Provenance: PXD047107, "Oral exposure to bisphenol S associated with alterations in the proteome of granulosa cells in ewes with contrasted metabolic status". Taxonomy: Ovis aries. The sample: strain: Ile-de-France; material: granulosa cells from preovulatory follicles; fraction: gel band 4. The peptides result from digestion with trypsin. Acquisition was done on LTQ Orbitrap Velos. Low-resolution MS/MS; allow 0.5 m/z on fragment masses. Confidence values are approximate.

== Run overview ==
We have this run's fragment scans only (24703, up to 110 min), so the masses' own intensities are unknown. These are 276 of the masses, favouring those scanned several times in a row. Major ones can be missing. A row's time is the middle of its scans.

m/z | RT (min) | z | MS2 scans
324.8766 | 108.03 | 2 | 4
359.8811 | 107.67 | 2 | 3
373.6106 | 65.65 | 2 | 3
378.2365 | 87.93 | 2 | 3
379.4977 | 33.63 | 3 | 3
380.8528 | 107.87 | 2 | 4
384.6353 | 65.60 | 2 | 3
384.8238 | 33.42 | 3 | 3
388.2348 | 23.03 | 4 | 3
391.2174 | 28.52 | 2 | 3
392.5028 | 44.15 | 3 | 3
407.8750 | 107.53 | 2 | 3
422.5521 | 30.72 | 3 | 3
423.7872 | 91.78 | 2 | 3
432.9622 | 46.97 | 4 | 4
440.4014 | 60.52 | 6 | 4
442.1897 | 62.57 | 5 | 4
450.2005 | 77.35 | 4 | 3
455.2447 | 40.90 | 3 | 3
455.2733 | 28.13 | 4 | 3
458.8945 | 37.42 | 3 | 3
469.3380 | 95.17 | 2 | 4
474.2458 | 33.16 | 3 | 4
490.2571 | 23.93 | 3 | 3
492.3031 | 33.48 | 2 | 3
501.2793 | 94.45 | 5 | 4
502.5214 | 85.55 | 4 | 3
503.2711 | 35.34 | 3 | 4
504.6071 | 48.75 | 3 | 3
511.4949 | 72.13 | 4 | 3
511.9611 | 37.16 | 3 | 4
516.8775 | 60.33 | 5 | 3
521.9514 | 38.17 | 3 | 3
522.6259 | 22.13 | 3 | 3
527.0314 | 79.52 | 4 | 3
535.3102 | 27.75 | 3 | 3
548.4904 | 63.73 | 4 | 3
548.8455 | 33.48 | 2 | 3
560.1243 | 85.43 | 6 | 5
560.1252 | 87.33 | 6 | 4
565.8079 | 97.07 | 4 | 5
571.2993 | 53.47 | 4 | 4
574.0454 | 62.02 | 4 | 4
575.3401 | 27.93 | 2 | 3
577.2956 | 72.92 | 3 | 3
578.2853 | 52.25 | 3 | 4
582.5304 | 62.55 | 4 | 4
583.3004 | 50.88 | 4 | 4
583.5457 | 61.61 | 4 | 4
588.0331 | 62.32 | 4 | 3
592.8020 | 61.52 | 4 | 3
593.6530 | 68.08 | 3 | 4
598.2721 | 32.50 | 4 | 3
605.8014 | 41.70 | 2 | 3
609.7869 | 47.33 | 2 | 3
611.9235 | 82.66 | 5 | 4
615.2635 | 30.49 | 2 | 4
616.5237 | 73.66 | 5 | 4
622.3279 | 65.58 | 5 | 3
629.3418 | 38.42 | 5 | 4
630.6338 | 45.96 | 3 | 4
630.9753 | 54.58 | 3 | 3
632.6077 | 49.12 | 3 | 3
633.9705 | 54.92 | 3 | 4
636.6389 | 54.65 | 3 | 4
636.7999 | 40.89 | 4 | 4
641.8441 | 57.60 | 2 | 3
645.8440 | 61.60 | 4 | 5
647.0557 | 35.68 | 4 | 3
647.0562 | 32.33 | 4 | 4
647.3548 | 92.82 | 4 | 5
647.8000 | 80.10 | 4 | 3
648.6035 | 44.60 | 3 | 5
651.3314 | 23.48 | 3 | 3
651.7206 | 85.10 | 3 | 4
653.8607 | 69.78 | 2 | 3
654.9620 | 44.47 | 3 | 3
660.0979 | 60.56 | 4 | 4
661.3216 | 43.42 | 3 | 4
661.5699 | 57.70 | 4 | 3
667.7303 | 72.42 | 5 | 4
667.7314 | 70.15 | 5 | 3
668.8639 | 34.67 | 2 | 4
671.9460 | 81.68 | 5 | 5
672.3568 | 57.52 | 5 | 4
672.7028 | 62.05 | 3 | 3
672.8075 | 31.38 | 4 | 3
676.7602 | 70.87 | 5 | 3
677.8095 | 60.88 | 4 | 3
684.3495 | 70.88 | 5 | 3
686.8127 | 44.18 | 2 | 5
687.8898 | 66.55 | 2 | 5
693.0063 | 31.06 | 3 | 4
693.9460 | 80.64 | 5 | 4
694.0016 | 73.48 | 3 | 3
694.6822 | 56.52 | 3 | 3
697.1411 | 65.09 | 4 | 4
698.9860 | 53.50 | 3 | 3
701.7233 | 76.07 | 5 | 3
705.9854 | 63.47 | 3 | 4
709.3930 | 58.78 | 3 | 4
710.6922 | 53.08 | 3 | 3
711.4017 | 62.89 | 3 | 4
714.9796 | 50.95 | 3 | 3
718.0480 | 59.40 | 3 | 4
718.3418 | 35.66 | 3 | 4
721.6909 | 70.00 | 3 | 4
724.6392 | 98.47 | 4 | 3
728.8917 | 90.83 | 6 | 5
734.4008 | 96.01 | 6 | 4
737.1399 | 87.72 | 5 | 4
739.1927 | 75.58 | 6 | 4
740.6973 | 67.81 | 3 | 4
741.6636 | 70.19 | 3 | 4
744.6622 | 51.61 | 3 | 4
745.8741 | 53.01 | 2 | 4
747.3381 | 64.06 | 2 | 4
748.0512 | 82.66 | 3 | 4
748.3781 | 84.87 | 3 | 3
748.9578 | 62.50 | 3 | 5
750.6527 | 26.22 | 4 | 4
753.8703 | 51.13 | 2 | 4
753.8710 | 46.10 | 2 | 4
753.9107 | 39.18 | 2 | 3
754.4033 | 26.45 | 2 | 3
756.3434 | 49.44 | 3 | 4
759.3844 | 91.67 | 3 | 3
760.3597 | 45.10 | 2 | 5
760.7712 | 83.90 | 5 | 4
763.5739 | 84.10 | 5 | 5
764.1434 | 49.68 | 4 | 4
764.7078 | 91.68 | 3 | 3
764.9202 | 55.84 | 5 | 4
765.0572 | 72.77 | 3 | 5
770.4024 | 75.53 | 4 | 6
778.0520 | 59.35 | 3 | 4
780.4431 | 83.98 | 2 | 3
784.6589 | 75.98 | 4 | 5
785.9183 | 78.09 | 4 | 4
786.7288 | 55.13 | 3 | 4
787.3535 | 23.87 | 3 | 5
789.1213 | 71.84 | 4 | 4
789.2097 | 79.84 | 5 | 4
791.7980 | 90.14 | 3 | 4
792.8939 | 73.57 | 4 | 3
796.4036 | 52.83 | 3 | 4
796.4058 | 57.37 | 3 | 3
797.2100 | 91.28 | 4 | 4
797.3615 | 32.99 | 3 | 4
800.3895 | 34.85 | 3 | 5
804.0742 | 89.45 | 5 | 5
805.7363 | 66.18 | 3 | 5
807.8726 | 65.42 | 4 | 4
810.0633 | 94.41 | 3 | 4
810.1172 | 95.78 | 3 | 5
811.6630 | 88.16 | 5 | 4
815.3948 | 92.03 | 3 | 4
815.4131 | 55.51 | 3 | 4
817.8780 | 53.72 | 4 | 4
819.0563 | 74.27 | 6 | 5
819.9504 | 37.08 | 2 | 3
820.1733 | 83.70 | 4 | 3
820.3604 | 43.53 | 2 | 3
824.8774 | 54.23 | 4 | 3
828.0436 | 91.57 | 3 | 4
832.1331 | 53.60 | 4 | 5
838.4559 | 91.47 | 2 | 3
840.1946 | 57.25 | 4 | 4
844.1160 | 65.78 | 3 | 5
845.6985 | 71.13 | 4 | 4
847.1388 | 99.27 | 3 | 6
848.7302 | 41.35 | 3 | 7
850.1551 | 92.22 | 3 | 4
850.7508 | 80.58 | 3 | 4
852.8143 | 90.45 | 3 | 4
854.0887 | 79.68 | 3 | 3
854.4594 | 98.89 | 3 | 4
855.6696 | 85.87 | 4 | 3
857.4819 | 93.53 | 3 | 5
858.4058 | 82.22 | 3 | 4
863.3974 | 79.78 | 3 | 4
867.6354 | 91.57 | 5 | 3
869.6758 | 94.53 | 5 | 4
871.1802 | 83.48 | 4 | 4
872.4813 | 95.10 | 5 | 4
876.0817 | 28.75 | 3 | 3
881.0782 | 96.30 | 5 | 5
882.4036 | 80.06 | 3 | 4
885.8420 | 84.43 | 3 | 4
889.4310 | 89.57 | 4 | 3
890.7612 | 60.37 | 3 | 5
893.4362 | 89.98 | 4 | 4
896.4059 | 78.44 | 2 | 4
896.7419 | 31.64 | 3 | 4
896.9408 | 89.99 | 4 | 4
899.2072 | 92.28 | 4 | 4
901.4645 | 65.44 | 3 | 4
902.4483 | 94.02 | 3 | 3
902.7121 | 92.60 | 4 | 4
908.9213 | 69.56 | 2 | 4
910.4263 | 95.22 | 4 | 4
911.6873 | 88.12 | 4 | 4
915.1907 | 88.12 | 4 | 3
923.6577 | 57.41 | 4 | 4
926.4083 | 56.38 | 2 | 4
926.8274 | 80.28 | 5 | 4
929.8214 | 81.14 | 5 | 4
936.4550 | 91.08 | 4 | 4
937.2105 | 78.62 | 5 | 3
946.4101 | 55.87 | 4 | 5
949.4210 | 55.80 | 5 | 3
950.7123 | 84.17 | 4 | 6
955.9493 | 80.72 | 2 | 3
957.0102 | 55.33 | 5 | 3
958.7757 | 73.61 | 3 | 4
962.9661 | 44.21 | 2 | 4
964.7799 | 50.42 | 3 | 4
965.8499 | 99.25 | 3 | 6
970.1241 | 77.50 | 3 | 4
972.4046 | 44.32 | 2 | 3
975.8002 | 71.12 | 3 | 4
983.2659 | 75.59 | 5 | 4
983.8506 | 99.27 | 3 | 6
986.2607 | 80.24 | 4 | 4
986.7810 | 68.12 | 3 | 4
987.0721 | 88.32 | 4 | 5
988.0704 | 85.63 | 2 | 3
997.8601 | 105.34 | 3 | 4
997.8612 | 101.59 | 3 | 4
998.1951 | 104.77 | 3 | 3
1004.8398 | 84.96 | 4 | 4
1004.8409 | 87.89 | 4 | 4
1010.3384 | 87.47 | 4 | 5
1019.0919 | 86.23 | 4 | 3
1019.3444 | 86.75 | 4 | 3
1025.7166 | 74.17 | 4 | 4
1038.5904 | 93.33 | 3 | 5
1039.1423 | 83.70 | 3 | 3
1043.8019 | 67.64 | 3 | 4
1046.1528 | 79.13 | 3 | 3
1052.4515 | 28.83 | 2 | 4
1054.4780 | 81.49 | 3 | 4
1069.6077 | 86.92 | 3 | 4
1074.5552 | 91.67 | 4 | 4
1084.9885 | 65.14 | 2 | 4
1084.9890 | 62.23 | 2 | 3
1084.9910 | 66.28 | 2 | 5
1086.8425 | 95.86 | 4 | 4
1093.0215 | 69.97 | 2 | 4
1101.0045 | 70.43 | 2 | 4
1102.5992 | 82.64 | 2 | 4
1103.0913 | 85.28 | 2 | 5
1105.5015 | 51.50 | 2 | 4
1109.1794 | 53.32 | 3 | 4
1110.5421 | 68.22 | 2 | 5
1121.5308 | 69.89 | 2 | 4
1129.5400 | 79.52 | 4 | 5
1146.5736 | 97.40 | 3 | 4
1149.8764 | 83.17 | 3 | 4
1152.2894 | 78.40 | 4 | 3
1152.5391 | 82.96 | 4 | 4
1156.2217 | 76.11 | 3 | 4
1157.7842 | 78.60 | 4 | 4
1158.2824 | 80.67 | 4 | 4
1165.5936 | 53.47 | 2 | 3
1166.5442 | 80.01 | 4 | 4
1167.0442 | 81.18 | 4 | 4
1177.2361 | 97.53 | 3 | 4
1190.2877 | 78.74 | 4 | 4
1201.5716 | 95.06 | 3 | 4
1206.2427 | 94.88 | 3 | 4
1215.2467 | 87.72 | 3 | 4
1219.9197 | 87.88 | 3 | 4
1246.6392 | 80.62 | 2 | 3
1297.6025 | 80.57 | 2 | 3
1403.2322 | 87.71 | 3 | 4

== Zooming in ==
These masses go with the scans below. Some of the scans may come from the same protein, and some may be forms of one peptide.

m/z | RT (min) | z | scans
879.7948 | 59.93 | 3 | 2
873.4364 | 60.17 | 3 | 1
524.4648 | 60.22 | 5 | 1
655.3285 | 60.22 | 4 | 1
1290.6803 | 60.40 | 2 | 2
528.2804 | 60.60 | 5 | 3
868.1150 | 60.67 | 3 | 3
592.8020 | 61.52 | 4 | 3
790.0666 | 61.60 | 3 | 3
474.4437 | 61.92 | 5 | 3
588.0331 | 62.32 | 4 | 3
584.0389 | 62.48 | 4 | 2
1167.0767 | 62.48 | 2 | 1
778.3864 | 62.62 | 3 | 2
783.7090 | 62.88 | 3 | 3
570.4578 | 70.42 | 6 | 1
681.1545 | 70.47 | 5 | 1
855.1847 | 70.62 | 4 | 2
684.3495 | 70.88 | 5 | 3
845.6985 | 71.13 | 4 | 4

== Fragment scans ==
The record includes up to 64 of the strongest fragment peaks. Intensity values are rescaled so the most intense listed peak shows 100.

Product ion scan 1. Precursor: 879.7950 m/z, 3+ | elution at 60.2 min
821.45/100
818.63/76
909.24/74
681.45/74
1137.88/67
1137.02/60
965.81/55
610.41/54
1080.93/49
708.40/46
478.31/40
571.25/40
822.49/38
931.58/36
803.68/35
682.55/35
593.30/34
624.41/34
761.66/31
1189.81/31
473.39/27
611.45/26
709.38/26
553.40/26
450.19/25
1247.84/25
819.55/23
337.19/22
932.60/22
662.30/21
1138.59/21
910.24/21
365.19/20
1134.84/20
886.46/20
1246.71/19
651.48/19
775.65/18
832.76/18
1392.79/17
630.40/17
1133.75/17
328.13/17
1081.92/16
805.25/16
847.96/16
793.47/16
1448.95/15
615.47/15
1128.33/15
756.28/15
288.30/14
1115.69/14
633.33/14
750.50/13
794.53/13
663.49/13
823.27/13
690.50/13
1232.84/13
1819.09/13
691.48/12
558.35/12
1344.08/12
Peak identities: y2 +LR (288.30); y3 +K[Carbamidomethyl] (473.39); y4 +H (610.41); y5 +A (681.45); y6 +H (818.63); y7 +L (931.58); y9 +SD (1133.75); y10 +L (1246.71); y16²⁺ (909.24); y17²⁺ +L (965.81); y19²⁺ +DD (1080.93); y20²⁺ +L (1137.02); b4 (365.19); b5 +L (478.31); b6 +D (593.30); b7 +D (708.40); b8 +L (821.45); y9-H2O (1115.69); y20-H2O²⁺ (1128.33); a4 (337.19); a8 (793.47); y4 iso1 (611.45); y5 iso1 (682.55); b7 iso1 (709.38); y6 iso1 (819.55); b8 iso1 (822.49); y7 iso1 (932.60)
Candidate: AVGHLDDLPGTLSDLSDLHAHK[Carbamidomethyl]LR
Certainty: 0.35
Other possibilities: AVGHLDDLPGTLSDLSDLH[Carbamidomethyl]AHKLR, 0.25; AVGHLDDLPGTLSDLSDLHAH[Carbamidomethyl]KLR, 0.10; none of these, 0.30
From: Hemoglobin subunit alpha-1/2 (P68240) (or a close relative), if the peptide is right

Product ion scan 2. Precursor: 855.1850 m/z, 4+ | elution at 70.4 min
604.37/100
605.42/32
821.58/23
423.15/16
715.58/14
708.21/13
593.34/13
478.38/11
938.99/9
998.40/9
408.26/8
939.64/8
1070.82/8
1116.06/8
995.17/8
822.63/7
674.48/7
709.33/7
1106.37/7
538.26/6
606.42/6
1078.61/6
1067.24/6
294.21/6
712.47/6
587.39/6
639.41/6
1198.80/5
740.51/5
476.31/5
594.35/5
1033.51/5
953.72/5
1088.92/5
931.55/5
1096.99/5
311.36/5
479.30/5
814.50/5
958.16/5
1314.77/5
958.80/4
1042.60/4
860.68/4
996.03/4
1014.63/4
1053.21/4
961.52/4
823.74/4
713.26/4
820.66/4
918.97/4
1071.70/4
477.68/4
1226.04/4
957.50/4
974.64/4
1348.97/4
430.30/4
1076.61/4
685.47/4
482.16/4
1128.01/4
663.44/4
Peak identities: y2 +FK (294.21); y3 +N (408.26); y5 +PV (604.37); y8 +RVD (974.64); y12²⁺ (712.47); y17²⁺ (995.17); b5 (478.38); b6 +D (593.34); b7 +D (708.21); b8 +L (821.58); b11 +PGT (1076.61); b14²⁺ +LSD[Cation:Ca] (715.58); b20²⁺ (1033.51); y5-NH3 (587.39); y16²⁺ or b26³⁺ (938.99); b19²⁺ or b28-H2O³⁺ (998.40); b5 iso1 (479.30); b6 iso1 (594.35); y5 iso1 (605.42); b7 iso1 (709.33); b8 iso1 (822.63)
Candidate: AVGHLDDLPGTLSDLSDLHAHKLRVDPVNFK, carrying a calcium ion in place of two protons (+37.947 Da) at an undetermined site
Certainty: 0.90
From: Hemoglobin subunit alpha-1/2 (P68240) (or a close relative)

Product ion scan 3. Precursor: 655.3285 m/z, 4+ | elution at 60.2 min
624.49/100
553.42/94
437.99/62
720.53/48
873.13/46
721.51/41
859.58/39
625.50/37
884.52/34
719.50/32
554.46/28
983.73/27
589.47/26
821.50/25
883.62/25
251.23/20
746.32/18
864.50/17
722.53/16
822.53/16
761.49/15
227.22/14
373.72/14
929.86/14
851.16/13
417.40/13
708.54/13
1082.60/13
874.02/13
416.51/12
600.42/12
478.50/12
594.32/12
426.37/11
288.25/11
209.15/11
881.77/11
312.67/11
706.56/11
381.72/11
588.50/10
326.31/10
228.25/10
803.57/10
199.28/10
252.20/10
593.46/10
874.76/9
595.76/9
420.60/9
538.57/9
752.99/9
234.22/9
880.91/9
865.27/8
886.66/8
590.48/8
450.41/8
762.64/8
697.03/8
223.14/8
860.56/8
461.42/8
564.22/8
Peak identities: no ion series assigned
Candidate: no peptide assigned

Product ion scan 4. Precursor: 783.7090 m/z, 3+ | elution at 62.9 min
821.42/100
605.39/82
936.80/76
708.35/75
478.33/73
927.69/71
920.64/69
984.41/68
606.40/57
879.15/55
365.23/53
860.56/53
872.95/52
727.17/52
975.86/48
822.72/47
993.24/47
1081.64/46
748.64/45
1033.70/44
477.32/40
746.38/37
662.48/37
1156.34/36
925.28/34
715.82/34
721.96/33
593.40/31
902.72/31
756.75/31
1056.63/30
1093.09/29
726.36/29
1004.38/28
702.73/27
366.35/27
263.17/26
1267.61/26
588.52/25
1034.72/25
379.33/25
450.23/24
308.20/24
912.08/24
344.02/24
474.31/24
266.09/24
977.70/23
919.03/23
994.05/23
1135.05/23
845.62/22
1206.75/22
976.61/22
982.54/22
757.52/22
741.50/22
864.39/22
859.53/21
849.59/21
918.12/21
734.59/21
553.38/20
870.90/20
Peak identities: no ion series assigned
Candidate: no reliable match

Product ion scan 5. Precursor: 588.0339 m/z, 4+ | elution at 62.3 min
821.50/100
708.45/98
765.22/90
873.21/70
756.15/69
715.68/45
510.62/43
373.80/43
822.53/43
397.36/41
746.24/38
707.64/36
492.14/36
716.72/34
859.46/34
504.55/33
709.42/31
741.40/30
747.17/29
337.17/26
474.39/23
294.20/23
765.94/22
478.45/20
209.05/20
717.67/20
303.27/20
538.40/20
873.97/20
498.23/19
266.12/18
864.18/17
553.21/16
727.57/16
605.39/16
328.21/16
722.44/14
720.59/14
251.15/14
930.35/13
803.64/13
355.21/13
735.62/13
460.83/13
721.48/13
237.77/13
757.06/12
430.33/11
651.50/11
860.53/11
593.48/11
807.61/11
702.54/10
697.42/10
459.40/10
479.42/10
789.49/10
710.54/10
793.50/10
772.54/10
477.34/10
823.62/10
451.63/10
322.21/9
Peak identities: no ion series assigned
Candidate: no reliable match

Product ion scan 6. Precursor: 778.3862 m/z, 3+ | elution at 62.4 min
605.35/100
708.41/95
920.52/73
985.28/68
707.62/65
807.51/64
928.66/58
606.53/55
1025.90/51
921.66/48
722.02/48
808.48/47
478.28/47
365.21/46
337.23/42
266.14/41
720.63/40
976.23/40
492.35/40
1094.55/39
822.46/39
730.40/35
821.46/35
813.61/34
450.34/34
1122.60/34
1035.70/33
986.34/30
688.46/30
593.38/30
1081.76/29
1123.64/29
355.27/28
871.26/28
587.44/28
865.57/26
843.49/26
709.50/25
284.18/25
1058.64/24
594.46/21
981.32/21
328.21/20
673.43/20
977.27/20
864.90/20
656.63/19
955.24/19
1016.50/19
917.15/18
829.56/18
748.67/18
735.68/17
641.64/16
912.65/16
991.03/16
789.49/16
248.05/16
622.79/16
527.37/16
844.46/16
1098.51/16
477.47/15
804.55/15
Peak identities: no ion series assigned
Candidate: unidentified

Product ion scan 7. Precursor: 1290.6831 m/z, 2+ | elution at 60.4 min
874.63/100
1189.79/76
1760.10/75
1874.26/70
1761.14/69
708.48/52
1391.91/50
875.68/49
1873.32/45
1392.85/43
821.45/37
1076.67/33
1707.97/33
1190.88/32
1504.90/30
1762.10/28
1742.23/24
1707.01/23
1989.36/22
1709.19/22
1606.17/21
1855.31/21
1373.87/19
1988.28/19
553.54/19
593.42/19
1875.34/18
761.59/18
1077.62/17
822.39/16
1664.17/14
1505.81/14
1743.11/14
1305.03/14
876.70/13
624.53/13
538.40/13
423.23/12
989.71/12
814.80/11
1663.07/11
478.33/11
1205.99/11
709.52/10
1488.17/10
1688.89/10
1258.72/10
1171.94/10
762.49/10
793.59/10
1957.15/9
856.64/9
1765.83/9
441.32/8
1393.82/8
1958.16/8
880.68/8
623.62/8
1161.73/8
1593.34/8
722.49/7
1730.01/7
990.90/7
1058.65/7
Against scan 2, the neutral mass is about 837.36 Da lighter. The peaks in common include scan 2's b5, b6, b7 and b8.
Peak identities: y4 (553.54); y5 +A (624.53); y6 +H (761.59); y7 +L (874.63); y8 +D (989.71); y11 +DLS (1305.03); y12 +S (1391.91); y14 +TL (1606.17); y15 +G (1663.07); y16 +P (1760.10); y16²⁺ (880.68); y17 +L (1873.32); y18 +D (1988.28); y22²⁺ (1205.99); b5 (478.33); b6 +D (593.42); b7 +D (708.48); b8 +L (821.45); b17 (1707.01); b19 +LH (1957.15); y7-H2O (856.64); b11-H2O (1058.65); b13-H2O (1258.72); b17-H2O (1688.89); a8 (793.59); a12 (1161.73); b11 or y9 (1076.67); y10 or b12 (1189.79); y12-H2O or b14-H2O (1373.87); b15 or y13 (1504.90); b7 iso1 (709.52); y6 iso1 (762.49); b8 iso1 (822.39); y7 iso1 (875.68); y8 iso1 (990.90); y12 iso1 (1392.85); y15 iso1 (1664.17); y16 iso1 (1761.14); b19 iso1 (1958.16); y18 iso1 (1989.36)
Candidate: AVGHLDDLPGTLSDLSDLHAHKLR
Certainty: 0.99
From: Hemoglobin subunit alpha-1/2 (P68240) (or a close relative)

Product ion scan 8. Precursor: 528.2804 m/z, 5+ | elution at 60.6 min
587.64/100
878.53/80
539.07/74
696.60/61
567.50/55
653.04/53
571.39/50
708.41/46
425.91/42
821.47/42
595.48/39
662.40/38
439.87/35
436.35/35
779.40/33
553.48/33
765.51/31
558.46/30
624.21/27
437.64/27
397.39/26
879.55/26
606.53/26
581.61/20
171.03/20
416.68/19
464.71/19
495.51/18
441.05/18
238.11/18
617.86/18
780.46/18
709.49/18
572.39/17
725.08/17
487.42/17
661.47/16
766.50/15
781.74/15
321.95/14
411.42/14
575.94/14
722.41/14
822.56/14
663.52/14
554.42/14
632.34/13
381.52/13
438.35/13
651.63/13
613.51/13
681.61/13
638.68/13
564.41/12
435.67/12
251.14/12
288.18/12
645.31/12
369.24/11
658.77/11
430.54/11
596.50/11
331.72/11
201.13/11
Peak identities: y2 +LR (288.18); y4 +HK (553.48); y6²⁺ +HA (381.52); y8²⁺ +DL (495.51); y9²⁺ +S (539.07); y10²⁺ +L (595.48); y11²⁺ +D (653.04); y12²⁺ +S (696.60); y16³⁺ (587.64); b7 (765.51); b8 +L (878.53); b8²⁺ (439.87); b11²⁺ +PGT (567.50); b14²⁺ +LSD (725.08); b15²⁺ +L (781.74); y5-H2O (606.53); b6-H2O (632.34); b12²⁺ or y5 (624.21); y4 iso1 (554.42); b7 iso1 (766.50); b8 iso1 (879.55)
Candidate: [Carbamidomethyl]-AVGHLDDLPGTLSDLSDLHAHKLR
Certainty: 0.35
Other possibilities: AVGH[Carbamidomethyl]LDDLPGTLSDLSDLHAHKLR, 0.15; AVGHLD[Carbamidomethyl]DLPGTLSDLSDLHAHKLR, 0.05; AVGHLDDLPGTLSD[Carbamidomethyl]LSDLHAHKLR, 0.05; none of these, 0.40
From: Hemoglobin subunit alpha-1/2 (P68240) (or a close relative), if the peptide is right

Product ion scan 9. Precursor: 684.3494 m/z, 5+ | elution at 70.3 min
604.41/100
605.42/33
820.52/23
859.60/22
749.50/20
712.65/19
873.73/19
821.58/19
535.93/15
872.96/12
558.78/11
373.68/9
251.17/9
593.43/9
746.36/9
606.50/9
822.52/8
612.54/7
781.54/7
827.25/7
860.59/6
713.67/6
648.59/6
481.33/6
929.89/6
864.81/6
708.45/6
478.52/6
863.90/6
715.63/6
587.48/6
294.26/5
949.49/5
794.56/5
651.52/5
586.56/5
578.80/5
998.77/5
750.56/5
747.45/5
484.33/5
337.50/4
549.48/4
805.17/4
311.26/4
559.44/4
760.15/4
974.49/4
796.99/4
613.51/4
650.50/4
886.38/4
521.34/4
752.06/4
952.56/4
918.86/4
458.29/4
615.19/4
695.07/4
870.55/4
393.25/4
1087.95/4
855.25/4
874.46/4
Peak identities: y2 +FK (294.26); y5 +PVN (604.41); y8 +RVD (974.49); y12²⁺ (712.65); b6 (593.43); b7 +D[Cation:Ca] (746.36); b7²⁺ (373.68); b8 +L (859.60); b17²⁺ (872.96); y5 iso1 (605.42); b7 iso1 (747.45); b8 iso1 (860.59)
Candidate: AVGHLDDLPGTLSDLSDLHAHKLRVDPVNFK with a calcium ion in place of two protons (+37.947 Da); the site is not settled
Certainty: 0.40
Other possibilities: none of these, 0.60
From: Hemoglobin subunit alpha-1/2 (P68240) (or a close relative), if the peptide is right

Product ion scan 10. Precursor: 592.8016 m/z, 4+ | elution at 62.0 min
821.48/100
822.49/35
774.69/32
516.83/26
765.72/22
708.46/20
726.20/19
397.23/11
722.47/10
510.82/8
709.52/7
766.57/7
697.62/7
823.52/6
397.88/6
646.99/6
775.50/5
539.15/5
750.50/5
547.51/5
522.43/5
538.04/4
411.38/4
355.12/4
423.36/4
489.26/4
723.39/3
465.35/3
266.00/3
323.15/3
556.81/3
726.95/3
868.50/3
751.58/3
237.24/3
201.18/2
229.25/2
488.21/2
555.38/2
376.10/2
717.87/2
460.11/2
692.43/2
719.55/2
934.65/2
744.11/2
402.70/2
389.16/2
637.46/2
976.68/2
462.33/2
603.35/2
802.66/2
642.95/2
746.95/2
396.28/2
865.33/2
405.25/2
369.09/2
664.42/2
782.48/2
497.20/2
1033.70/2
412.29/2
Peak identities: no ion series assigned
Candidate: unidentified

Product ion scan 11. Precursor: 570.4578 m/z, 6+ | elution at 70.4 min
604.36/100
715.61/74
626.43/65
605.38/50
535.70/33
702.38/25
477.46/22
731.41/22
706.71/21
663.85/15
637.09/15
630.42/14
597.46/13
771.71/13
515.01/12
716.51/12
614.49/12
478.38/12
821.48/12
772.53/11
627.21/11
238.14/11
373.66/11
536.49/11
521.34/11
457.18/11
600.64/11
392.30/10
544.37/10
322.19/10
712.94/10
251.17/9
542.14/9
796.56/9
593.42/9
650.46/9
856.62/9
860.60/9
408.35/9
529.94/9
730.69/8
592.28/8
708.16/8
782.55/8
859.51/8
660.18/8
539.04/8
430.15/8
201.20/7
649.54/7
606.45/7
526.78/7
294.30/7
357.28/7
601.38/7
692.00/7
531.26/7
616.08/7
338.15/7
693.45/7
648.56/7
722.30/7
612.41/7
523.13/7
Same neutral mass as scan 2, in a different charge state and at about the same time. A modification may sit on another residue here, which would move the fragments between the two sites. The peaks in common include scan 2's b6, b14²⁺, y2, y3 and y5.
Peak identities: y2 +FK (294.30); y3 +N (408.35); y5 +PV (604.36); y16³⁺ (626.43); b6 (593.42); b7²⁺ +D[Cation:Ca] (373.66); b8 +L (859.51); b8²⁺ (430.15); b12²⁺ (614.49); b14²⁺ +SD (715.61); y6-NH3 or y18³⁺ (702.38); y5 iso1 (605.38)
Candidate: AVGHLDDLPGTLSDLSDLHAHKLRVDPVNFK, carrying a calcium ion in place of two protons (+37.947 Da) at an undetermined site
Certainty: 0.90
From: Hemoglobin subunit alpha-1/2 (P68240) (or a close relative)

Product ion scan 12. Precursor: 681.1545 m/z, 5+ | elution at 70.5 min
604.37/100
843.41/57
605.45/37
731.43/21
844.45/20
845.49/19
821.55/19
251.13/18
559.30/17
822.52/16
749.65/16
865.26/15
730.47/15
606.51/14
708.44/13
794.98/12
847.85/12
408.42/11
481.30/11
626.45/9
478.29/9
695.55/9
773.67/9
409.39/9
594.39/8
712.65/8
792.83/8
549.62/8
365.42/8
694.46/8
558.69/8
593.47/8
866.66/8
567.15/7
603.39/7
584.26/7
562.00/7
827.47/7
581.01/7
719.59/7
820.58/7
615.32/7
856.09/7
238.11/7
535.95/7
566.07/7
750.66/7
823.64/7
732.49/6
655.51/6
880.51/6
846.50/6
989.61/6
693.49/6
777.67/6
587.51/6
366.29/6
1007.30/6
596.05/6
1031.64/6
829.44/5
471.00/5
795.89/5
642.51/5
Compared with scan 11, the neutral mass is about 15.97 Da lighter. The peaks in common include scan 11's b6 and y5. Moved by the same mass: that scan's b8 to 843.41.
Peak identities: y5 (604.37); y12²⁺ (712.65); y19³⁺ (731.43); y22³⁺ +GTL (821.55); b5 (478.29); b6 +D (593.47); b7 +D[Cation:Na] (730.47); b8 +L (843.41); b17²⁺ (865.26); y5 iso1 (605.45); b8 iso1 (844.45)
Candidate: AVGHLDDLPGTLSDLSDLHAHKLRVDPVNFK plus a sodium ion in place of a proton (+21.982 Da), site not determined
Certainty: 0.90
From: Hemoglobin subunit alpha-1/2 (P68240) (or a close relative)

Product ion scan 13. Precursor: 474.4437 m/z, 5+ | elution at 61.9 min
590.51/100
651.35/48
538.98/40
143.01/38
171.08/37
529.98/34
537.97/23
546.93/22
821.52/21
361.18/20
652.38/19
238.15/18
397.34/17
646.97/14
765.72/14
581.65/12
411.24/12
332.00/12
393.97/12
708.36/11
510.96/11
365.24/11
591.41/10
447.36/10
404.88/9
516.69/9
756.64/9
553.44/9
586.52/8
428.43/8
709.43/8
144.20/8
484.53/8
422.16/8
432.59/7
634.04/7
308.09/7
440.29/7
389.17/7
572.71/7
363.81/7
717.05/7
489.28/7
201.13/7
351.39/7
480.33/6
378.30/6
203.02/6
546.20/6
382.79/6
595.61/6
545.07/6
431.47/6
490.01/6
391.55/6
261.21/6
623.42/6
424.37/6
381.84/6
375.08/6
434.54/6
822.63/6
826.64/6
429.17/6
Peak identities: y5²⁺ (332.00); y9²⁺ (546.93); y10²⁺ +S (590.51); y11²⁺ +L (646.97); y14³⁺ +PGT (516.69); b2 +AV (171.08); b4 +GH (365.24); b7 +LDD (708.36); b8 +L (821.52); b8²⁺ (411.24); b11²⁺ +PGT (538.98); b11-H2O²⁺ (529.98); b12-H2O²⁺ (586.52); a2 (143.01); b8 iso1 (822.63)
Candidate: AVGHLDDLPGTLSDLSDLHAH[Carbamidomethyl]K
Certainty: 0.30
Other possibilities: AVGHLDDLPGTLSDLSDLH[Carbamidomethyl]AHK, 0.30; AVGHLDDLPGTLSDLSD[Carbamidomethyl]LHAHK, 0.10; none of these, 0.30
From: Hemoglobin subunit alpha-1/2 (P68240) (or a close relative), if the peptide is right

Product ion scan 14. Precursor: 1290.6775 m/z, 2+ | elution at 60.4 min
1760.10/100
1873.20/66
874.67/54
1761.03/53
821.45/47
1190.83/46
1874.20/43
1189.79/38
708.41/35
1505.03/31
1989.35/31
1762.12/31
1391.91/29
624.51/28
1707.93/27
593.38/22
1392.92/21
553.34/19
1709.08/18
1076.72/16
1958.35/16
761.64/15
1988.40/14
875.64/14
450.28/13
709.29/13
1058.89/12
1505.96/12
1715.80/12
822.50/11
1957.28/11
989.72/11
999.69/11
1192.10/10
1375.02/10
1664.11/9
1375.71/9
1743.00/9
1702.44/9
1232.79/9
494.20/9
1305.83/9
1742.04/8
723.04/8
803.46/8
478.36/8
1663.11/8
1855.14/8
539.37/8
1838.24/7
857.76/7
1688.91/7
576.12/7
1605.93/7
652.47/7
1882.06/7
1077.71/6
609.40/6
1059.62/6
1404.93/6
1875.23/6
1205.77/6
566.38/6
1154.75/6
The same precursor as scan 7 and at about the same time. The peaks in common include scan 7's y8, y12, y14, y15, y16, y17, y18 and y22²⁺.
Peak identities: y4 (553.34); y5 +A (624.51); y6 +H (761.64); y7 +L (874.67); y8 +D (989.72); y12 (1391.91); y13 +L (1505.03); y14 +T (1605.93); y15 +G (1663.11); y16 +P (1760.10); y17 +L (1873.20); y18 +D (1988.40); y22²⁺ (1205.77); b5 (478.36); b6 +D (593.38); b7 +D (708.41); b8 +L (821.45); y7-NH3 (857.76); y16-H2O (1742.04); y17-H2O (1855.14); b17-H2O (1688.91); b11 or y9 (1076.72); y10 or b12 (1189.79); b7 iso1 (709.29); b8 iso1 (822.50); y7 iso1 (875.64); y12 iso1 (1392.92); y13 iso1 (1505.96); y15 iso1 (1664.11); y16-H2O iso1 (1743.00); y16 iso1 (1761.03); y17 iso1 (1874.20)
Candidate: AVGHLDDLPGTLSDLSDLHAHKLR
Certainty: 0.99
From: Hemoglobin subunit alpha-1/2 (P68240) (or a close relative)

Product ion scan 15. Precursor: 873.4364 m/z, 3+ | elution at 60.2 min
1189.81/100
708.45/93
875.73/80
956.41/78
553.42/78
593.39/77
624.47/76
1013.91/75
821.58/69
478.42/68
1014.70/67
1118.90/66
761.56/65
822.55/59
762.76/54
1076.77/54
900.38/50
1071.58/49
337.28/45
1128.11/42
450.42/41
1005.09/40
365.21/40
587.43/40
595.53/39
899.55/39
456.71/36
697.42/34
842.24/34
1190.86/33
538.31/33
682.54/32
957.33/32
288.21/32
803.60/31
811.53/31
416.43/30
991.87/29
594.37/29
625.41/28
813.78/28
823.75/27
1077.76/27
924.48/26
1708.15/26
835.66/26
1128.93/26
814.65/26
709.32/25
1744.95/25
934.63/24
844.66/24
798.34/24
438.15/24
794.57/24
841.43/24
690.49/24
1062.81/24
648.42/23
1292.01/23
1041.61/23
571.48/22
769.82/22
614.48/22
Against scan 7, this peptide measures about 37.94 Da heavier. Shared peaks include that scan's b5, b6, b7, b8, y4, y5 and y6. Shifted by that mass, divided by the ion's charge: that scan's b17 to 1744.95, y16²⁺ to 899.55.
Peak identities: y2 +LR (288.21); y3 +K (416.43); y4 +H (553.42); y5 +A (624.47); y6 +H (761.56); y7²⁺ +L (438.15); y9 +SD (1076.77); y10 +L (1189.81); y16²⁺ (899.55); y17²⁺ +L (956.41); y18²⁺ +D (1013.91); b4 (365.21); b5 +L (478.42); b6 +D (593.39); b7 +D (708.45); b8 +L (821.58); b12²⁺ (595.53); b17 (1744.95); b7-H2O (690.49); b6 iso1 (594.37); y5 iso1 (625.41); b7 iso1 (709.32); y9 iso1 (1077.76); y10 iso1 (1190.86)
Candidate: AVGHLDDLPGTLSDLSDLHAHKLR plus a calcium ion in place of two protons (+37.947 Da), site not determined
Certainty: 0.90
From: Hemoglobin subunit alpha-1/2 (P68240) (or a close relative)

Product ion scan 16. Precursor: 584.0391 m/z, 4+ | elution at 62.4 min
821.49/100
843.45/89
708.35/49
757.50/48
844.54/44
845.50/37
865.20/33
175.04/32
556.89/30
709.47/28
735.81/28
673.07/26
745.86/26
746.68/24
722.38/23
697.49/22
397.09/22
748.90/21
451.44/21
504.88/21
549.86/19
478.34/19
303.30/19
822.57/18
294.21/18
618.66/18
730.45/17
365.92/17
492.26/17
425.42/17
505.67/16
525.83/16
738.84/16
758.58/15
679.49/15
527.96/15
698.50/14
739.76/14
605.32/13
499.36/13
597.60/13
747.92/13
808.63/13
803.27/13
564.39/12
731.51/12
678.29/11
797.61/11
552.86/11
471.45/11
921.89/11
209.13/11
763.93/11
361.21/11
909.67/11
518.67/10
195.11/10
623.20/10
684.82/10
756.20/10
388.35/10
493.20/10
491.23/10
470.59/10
Peak identities: y4 (492.26); y5 +L (605.32); y11²⁺ (618.66); y13²⁺ +GT (697.49); y14²⁺ +P (745.86); b5 (478.34); b7 +D[Cation:Na]D (730.45); b7²⁺ (365.92); b8 +L (843.45); b10²⁺ +PG (499.36); b11²⁺ +T (549.86); b15²⁺ (763.93); b17²⁺ +SD (865.20); b8 iso1 (844.54)
Candidate: AVGHLDDLPGTLSDLSDLHAHK with a sodium ion in place of a proton (+21.982 Da) (unlocalised)
Certainty: 0.40
Other possibilities: none of these, 0.60
From: Hemoglobin subunit alpha-1/2 (P68240) (or a close relative), if the peptide is right

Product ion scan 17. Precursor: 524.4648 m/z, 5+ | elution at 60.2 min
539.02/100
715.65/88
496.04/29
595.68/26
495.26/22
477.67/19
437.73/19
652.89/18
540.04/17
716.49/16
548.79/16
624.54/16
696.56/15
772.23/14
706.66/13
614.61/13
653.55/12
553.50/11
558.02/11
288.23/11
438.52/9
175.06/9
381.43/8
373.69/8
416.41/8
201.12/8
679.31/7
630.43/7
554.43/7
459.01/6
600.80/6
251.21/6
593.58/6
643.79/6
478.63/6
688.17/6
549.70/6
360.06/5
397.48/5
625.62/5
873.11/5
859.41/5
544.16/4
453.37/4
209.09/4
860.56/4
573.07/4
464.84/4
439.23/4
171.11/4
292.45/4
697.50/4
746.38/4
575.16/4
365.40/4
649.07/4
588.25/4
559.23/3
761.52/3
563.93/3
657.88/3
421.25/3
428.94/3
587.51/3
Same neutral mass as scan 15, in a different charge state and at about the same time. A modification may sit on another residue here, which would move the fragments between the two sites. Shared peaks include that scan's b4, b6, y2, y3, y4, y5 and y6.
Peak identities: y1 +R (175.06); y2 +L (288.23); y3 +K (416.41); y4 +H (553.50); y5 +A (624.54); y6 +H (761.52); y6²⁺ (381.43); y9²⁺ +SDL (539.02); y10²⁺ +L (595.68); y11²⁺ +D (652.89); y12²⁺ +S (696.56); b2 +AV (171.11); b4 +GH (365.40); b6 +LD (593.58); b7 +D[Cation:Ca] (746.38); b7²⁺ (373.69); b8 +L (859.41); b11²⁺ +PGT (558.02); b12²⁺ +L (614.61); b13²⁺ +S (657.88); b14²⁺ +D (715.65); b15²⁺ +L (772.23); b17²⁺ +SD (873.11); b14-H2O²⁺ (706.66); y5 iso1 (625.62)
Candidate: AVGHLDDLPGTLSDLSDLHAHKLR with a calcium ion in place of two protons (+37.947 Da); the site is not settled
Certainty: 0.90
From: Hemoglobin subunit alpha-1/2 (P68240) (or a close relative)

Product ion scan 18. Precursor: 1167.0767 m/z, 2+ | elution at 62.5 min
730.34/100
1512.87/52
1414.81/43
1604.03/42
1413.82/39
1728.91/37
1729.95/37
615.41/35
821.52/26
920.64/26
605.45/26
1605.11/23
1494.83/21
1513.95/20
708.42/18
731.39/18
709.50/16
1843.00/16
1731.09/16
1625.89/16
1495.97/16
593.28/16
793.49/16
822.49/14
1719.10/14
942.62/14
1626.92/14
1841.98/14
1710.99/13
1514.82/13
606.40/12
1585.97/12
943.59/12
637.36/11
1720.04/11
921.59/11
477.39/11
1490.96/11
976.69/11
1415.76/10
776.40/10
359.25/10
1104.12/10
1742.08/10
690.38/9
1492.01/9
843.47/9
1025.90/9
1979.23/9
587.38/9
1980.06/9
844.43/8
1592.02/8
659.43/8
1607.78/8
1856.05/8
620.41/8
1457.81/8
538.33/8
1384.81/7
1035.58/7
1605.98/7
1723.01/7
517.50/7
Peak identities: y5 (605.45); y8 +LSD (920.64); y9 +D (1035.58); y14 (1490.96); y15 +L (1604.03); y16 +D (1719.10); y17 +D[Cation:Na] (1856.05); b6 (615.41); b7 +D (730.34); b8 +L (843.47); b14 (1413.82); b17 +LSD (1728.91); b18 +L (1841.98); y15-H2O (1585.97); y15-H2O²⁺ (793.49); b17-H2O (1710.99); a6 or y5-H2O (587.38); y5 iso1 (606.40); b7 iso1 (731.39); y8 iso1 (921.59); b14 iso1 (1414.81); y14 iso1 (1492.01); y15 iso1 (1605.11); y16 iso1 (1720.04); b17 iso1 (1729.95); b18 iso1 (1843.00)
Candidate: AVGHLDDLPGTLSDLSDLHAHK + a sodium ion in place of a proton (+21.982 Da) (site open)
Certainty: 0.90
From: Hemoglobin subunit alpha-1/2 (P68240) (or a close relative)

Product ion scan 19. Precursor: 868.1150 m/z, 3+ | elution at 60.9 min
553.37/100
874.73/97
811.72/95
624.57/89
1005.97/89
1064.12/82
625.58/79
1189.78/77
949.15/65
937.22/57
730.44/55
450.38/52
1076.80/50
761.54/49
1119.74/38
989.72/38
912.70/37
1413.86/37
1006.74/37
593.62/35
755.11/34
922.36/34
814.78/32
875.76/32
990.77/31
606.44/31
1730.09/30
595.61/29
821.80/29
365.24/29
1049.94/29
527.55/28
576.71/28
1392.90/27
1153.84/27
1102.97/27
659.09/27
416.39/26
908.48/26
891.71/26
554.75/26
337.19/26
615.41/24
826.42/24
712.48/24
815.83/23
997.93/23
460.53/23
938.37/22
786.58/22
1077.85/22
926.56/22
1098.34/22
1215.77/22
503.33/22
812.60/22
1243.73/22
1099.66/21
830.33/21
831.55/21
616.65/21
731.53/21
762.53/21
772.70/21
Peak identities: no ion series assigned
Candidate: no reliable match

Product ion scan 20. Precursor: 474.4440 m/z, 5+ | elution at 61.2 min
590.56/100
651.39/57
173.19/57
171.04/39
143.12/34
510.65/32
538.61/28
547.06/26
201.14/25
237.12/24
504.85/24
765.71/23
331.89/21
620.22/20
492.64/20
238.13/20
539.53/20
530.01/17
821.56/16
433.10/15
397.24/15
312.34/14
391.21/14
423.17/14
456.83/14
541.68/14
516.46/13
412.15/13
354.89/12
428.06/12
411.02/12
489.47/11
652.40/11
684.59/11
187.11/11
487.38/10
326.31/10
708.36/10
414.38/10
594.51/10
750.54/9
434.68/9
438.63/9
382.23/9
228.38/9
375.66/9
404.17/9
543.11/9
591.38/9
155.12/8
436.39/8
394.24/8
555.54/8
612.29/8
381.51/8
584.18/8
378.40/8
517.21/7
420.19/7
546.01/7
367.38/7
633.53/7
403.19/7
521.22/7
Peak identities: y3 +AH[Carbamidomethyl]K (412.15); y5²⁺ +LH (331.89); y8²⁺ +LSD (489.47); y10²⁺ +SD (590.56); b2 +AV (171.04); b7 (708.36); b7²⁺ (354.89); b8 +L (821.56); y3-H2O (394.24); a2 (143.12)
Candidate: AVGHLDDLPGTLSDLSDLHAH[Carbamidomethyl]K
Certainty: 0.45
Other possibilities: AVGHLDDLPGTLSDLSDLH[Carbamidomethyl]AHK, 0.10; AVGHLDDLPGTLSDLSDLHAHK[Carbamidomethyl], 0.10; none of these, 0.35
From: Hemoglobin subunit alpha-1/2 (P68240) (or a close relative), if the peptide is right

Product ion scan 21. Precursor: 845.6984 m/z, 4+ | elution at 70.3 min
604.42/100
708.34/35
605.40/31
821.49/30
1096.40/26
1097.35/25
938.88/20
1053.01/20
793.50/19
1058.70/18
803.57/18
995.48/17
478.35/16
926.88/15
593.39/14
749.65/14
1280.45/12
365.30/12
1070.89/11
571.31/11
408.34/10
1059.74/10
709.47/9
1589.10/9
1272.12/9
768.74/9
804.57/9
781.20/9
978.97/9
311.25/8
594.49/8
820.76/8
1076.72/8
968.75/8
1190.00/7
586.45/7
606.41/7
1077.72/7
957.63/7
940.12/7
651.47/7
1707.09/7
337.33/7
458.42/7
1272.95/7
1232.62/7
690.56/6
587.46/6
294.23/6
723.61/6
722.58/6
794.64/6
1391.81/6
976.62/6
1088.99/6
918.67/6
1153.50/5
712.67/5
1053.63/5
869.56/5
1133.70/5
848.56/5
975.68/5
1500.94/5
Compared with scan 12, this peptide measures about 21.97 Da lighter. Shared peaks include scan 12's b5, b6, y5 and y12²⁺. Moved by the same mass: that scan's b7 to 708.34, b8 to 821.49.
Peak identities: y2 +FK (294.23); y3 +N (408.34); y5 +PV (604.42); y12²⁺ (712.67); y13²⁺ +H (781.20); y16²⁺ +SDL (938.88); y17²⁺ +L (995.48); y18²⁺ +D (1053.01); y19²⁺ +S (1096.40); y23²⁺ (1280.45); y29³⁺ (1070.89); b4 (365.30); b5 +L (478.35); b6 +D (593.39); b7 +D (708.34); b8 +L (821.49); b9 +P (918.67); b10 +G (975.68); b11 +T (1076.72); b14 +LSD (1391.81); b19²⁺ (978.97); y5-H2O (586.45); b8-H2O (803.57); a4 (337.33); a8 (793.50); y5 iso1 (605.40); b7 iso1 (709.47); b8-H2O iso1 (804.57)
Candidate: AVGHLDDLPGTLSDLSDLHAHKLRVDPVNFK
Certainty: 0.99
From: Hemoglobin subunit alpha-1/2 (P68240) (or a close relative)

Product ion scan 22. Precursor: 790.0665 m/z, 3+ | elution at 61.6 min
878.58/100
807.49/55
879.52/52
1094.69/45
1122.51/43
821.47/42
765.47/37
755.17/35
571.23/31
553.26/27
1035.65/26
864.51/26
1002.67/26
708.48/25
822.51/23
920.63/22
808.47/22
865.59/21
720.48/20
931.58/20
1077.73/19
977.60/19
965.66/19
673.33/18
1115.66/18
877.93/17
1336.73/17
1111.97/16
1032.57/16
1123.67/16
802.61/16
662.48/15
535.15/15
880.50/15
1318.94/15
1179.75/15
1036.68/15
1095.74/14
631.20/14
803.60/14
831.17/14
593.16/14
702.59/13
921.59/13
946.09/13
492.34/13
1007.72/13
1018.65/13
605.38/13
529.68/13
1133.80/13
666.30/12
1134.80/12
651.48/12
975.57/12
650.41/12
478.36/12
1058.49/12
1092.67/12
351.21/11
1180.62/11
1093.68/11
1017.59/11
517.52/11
Peak identities: y4 (492.34); y5 +L (605.38); y6 +D (720.48); y7 +S (807.49); y8 +L (920.63); y9 +D (1035.65); y10 +S (1122.51); y12 +TL (1336.73); y15²⁺ +LPG (802.61); y17²⁺ +D[Carbamidomethyl]D (946.09); y18²⁺ +L (1002.67); b5 (478.36); b6 +D[Carbamidomethyl] (650.41); b7 +D (765.47); b8 +L (878.58); b9 +P (975.57); b10 +G (1032.57); b11 +T (1133.80); b19²⁺ (1007.72); b21²⁺ +AH (1111.97); y9-H2O (1017.59); b11-H2O (1115.66); y7 iso1 (808.47); b8 iso1 (879.52); y8 iso1 (921.59); y9 iso1 (1036.68); y10 iso1 (1123.67)
Candidate: AVGHLD[Carbamidomethyl]DLPGTLSDLSDLHAHK
Certainty: 0.40
Other possibilities: AVGHLDD[Carbamidomethyl]LPGTLSDLSDLHAHK, 0.20; [Carbamidomethyl]-AVGHLDDLPGTLSDLSDLHAHK, 0.10; none of these, 0.30
From: Hemoglobin subunit alpha-1/2 (P68240) (or a close relative), if the peptide is right

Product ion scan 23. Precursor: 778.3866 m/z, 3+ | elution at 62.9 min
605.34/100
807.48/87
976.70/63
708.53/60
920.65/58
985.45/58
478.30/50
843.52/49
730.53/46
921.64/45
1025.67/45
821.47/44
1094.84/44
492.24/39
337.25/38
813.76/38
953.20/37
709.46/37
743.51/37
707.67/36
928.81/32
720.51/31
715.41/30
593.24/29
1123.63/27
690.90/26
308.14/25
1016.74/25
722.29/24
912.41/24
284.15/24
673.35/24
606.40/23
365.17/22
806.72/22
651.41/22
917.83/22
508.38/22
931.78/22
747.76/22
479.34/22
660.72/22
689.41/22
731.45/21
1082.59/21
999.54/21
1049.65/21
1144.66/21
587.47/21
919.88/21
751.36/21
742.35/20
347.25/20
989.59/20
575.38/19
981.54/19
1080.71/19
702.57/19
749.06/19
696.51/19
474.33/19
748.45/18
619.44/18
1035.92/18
Peak identities: no ion series assigned
Candidate: not identified

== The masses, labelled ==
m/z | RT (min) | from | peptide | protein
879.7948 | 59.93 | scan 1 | AVGHLDDLPGTLSDLSDLHAHK[Carbamidomethyl]LR (only a guess) | Hemoglobin subunit alpha-1/2 (P68240) (or a close relative), if the peptide is right
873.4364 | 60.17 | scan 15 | AVGHLDDLPGTLSDLSDLHAHKLR with a calcium ion in place of two protons (+37.947 Da); the site is not settled | Hemoglobin subunit alpha-1/2 (P68240) (or a close relative)
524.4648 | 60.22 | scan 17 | AVGHLDDLPGTLSDLSDLHAHKLR + a calcium ion in place of two protons (+37.947 Da) (site open) | Hemoglobin subunit alpha-1/2 (P68240) (or a close relative)
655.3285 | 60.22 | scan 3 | unknown | -
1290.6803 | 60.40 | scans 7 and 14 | AVGHLDDLPGTLSDLSDLHAHKLR | Hemoglobin subunit alpha-1/2 (P68240) (or a close relative)
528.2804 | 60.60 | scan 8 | [Carbamidomethyl]-AVGHLDDLPGTLSDLSDLHAHKLR (only a guess) | Hemoglobin subunit alpha-1/2 (P68240) (or a close relative), if the peptide is right
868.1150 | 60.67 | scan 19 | unknown | -
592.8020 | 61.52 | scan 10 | unknown | -
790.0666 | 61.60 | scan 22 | AVGHLD[Carbamidomethyl]DLPGTLSDLSDLHAHK (only a guess) | Hemoglobin subunit alpha-1/2 (P68240) (or a close relative), if the peptide is right
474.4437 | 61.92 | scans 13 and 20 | AVGHLDDLPGTLSDLSDLHAH[Carbamidomethyl]K (only a guess) | Hemoglobin subunit alpha-1/2 (P68240) (or a close relative), if the peptide is right
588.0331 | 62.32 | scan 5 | unknown | -
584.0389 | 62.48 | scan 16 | AVGHLDDLPGTLSDLSDLHAHK + a sodium ion in place of a proton (+21.982 Da) (site open) (only a guess) | Hemoglobin subunit alpha-1/2 (P68240) (or a close relative), if the peptide is right
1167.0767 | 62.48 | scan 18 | AVGHLDDLPGTLSDLSDLHAHK, carrying a sodium ion in place of a proton (+21.982 Da) at an undetermined site | Hemoglobin subunit alpha-1/2 (P68240) (or a close relative)
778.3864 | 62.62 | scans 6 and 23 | unknown | -
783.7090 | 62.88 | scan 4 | unknown | -
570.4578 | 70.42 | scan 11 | AVGHLDDLPGTLSDLSDLHAHKLRVDPVNFK with a calcium ion in place of two protons (+37.947 Da) (unlocalised) | Hemoglobin subunit alpha-1/2 (P68240) (or a close relative)
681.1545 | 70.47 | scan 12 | AVGHLDDLPGTLSDLSDLHAHKLRVDPVNFK, carrying a sodium ion in place of a proton (+21.982 Da) at an undetermined site | Hemoglobin subunit alpha-1/2 (P68240) (or a close relative)
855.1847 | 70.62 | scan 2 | AVGHLDDLPGTLSDLSDLHAHKLRVDPVNFK + a calcium ion in place of two protons (+37.947 Da) (site open) | Hemoglobin subunit alpha-1/2 (P68240) (or a close relative)
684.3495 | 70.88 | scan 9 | AVGHLDDLPGTLSDLSDLHAHKLRVDPVNFK and a calcium ion in place of two protons (+37.947 Da), position not fixed by the fragments (only a guess) | Hemoglobin subunit alpha-1/2 (P68240) (or a close relative), if the peptide is right
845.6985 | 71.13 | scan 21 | AVGHLDDLPGTLSDLSDLHAHKLRVDPVNFK | Hemoglobin subunit alpha-1/2 (P68240) (or a close relative)

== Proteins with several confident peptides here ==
- Scans 2, 7, 11, 12, 14, 15, 17, 18 and 21: 3 peptides of Hemoglobin subunit alpha-1/2 (P68240). These scans cover residues 70-100 of its 142 residues. Scans 1, 8, 9, 13, 16, 20 and 22 may belong here too.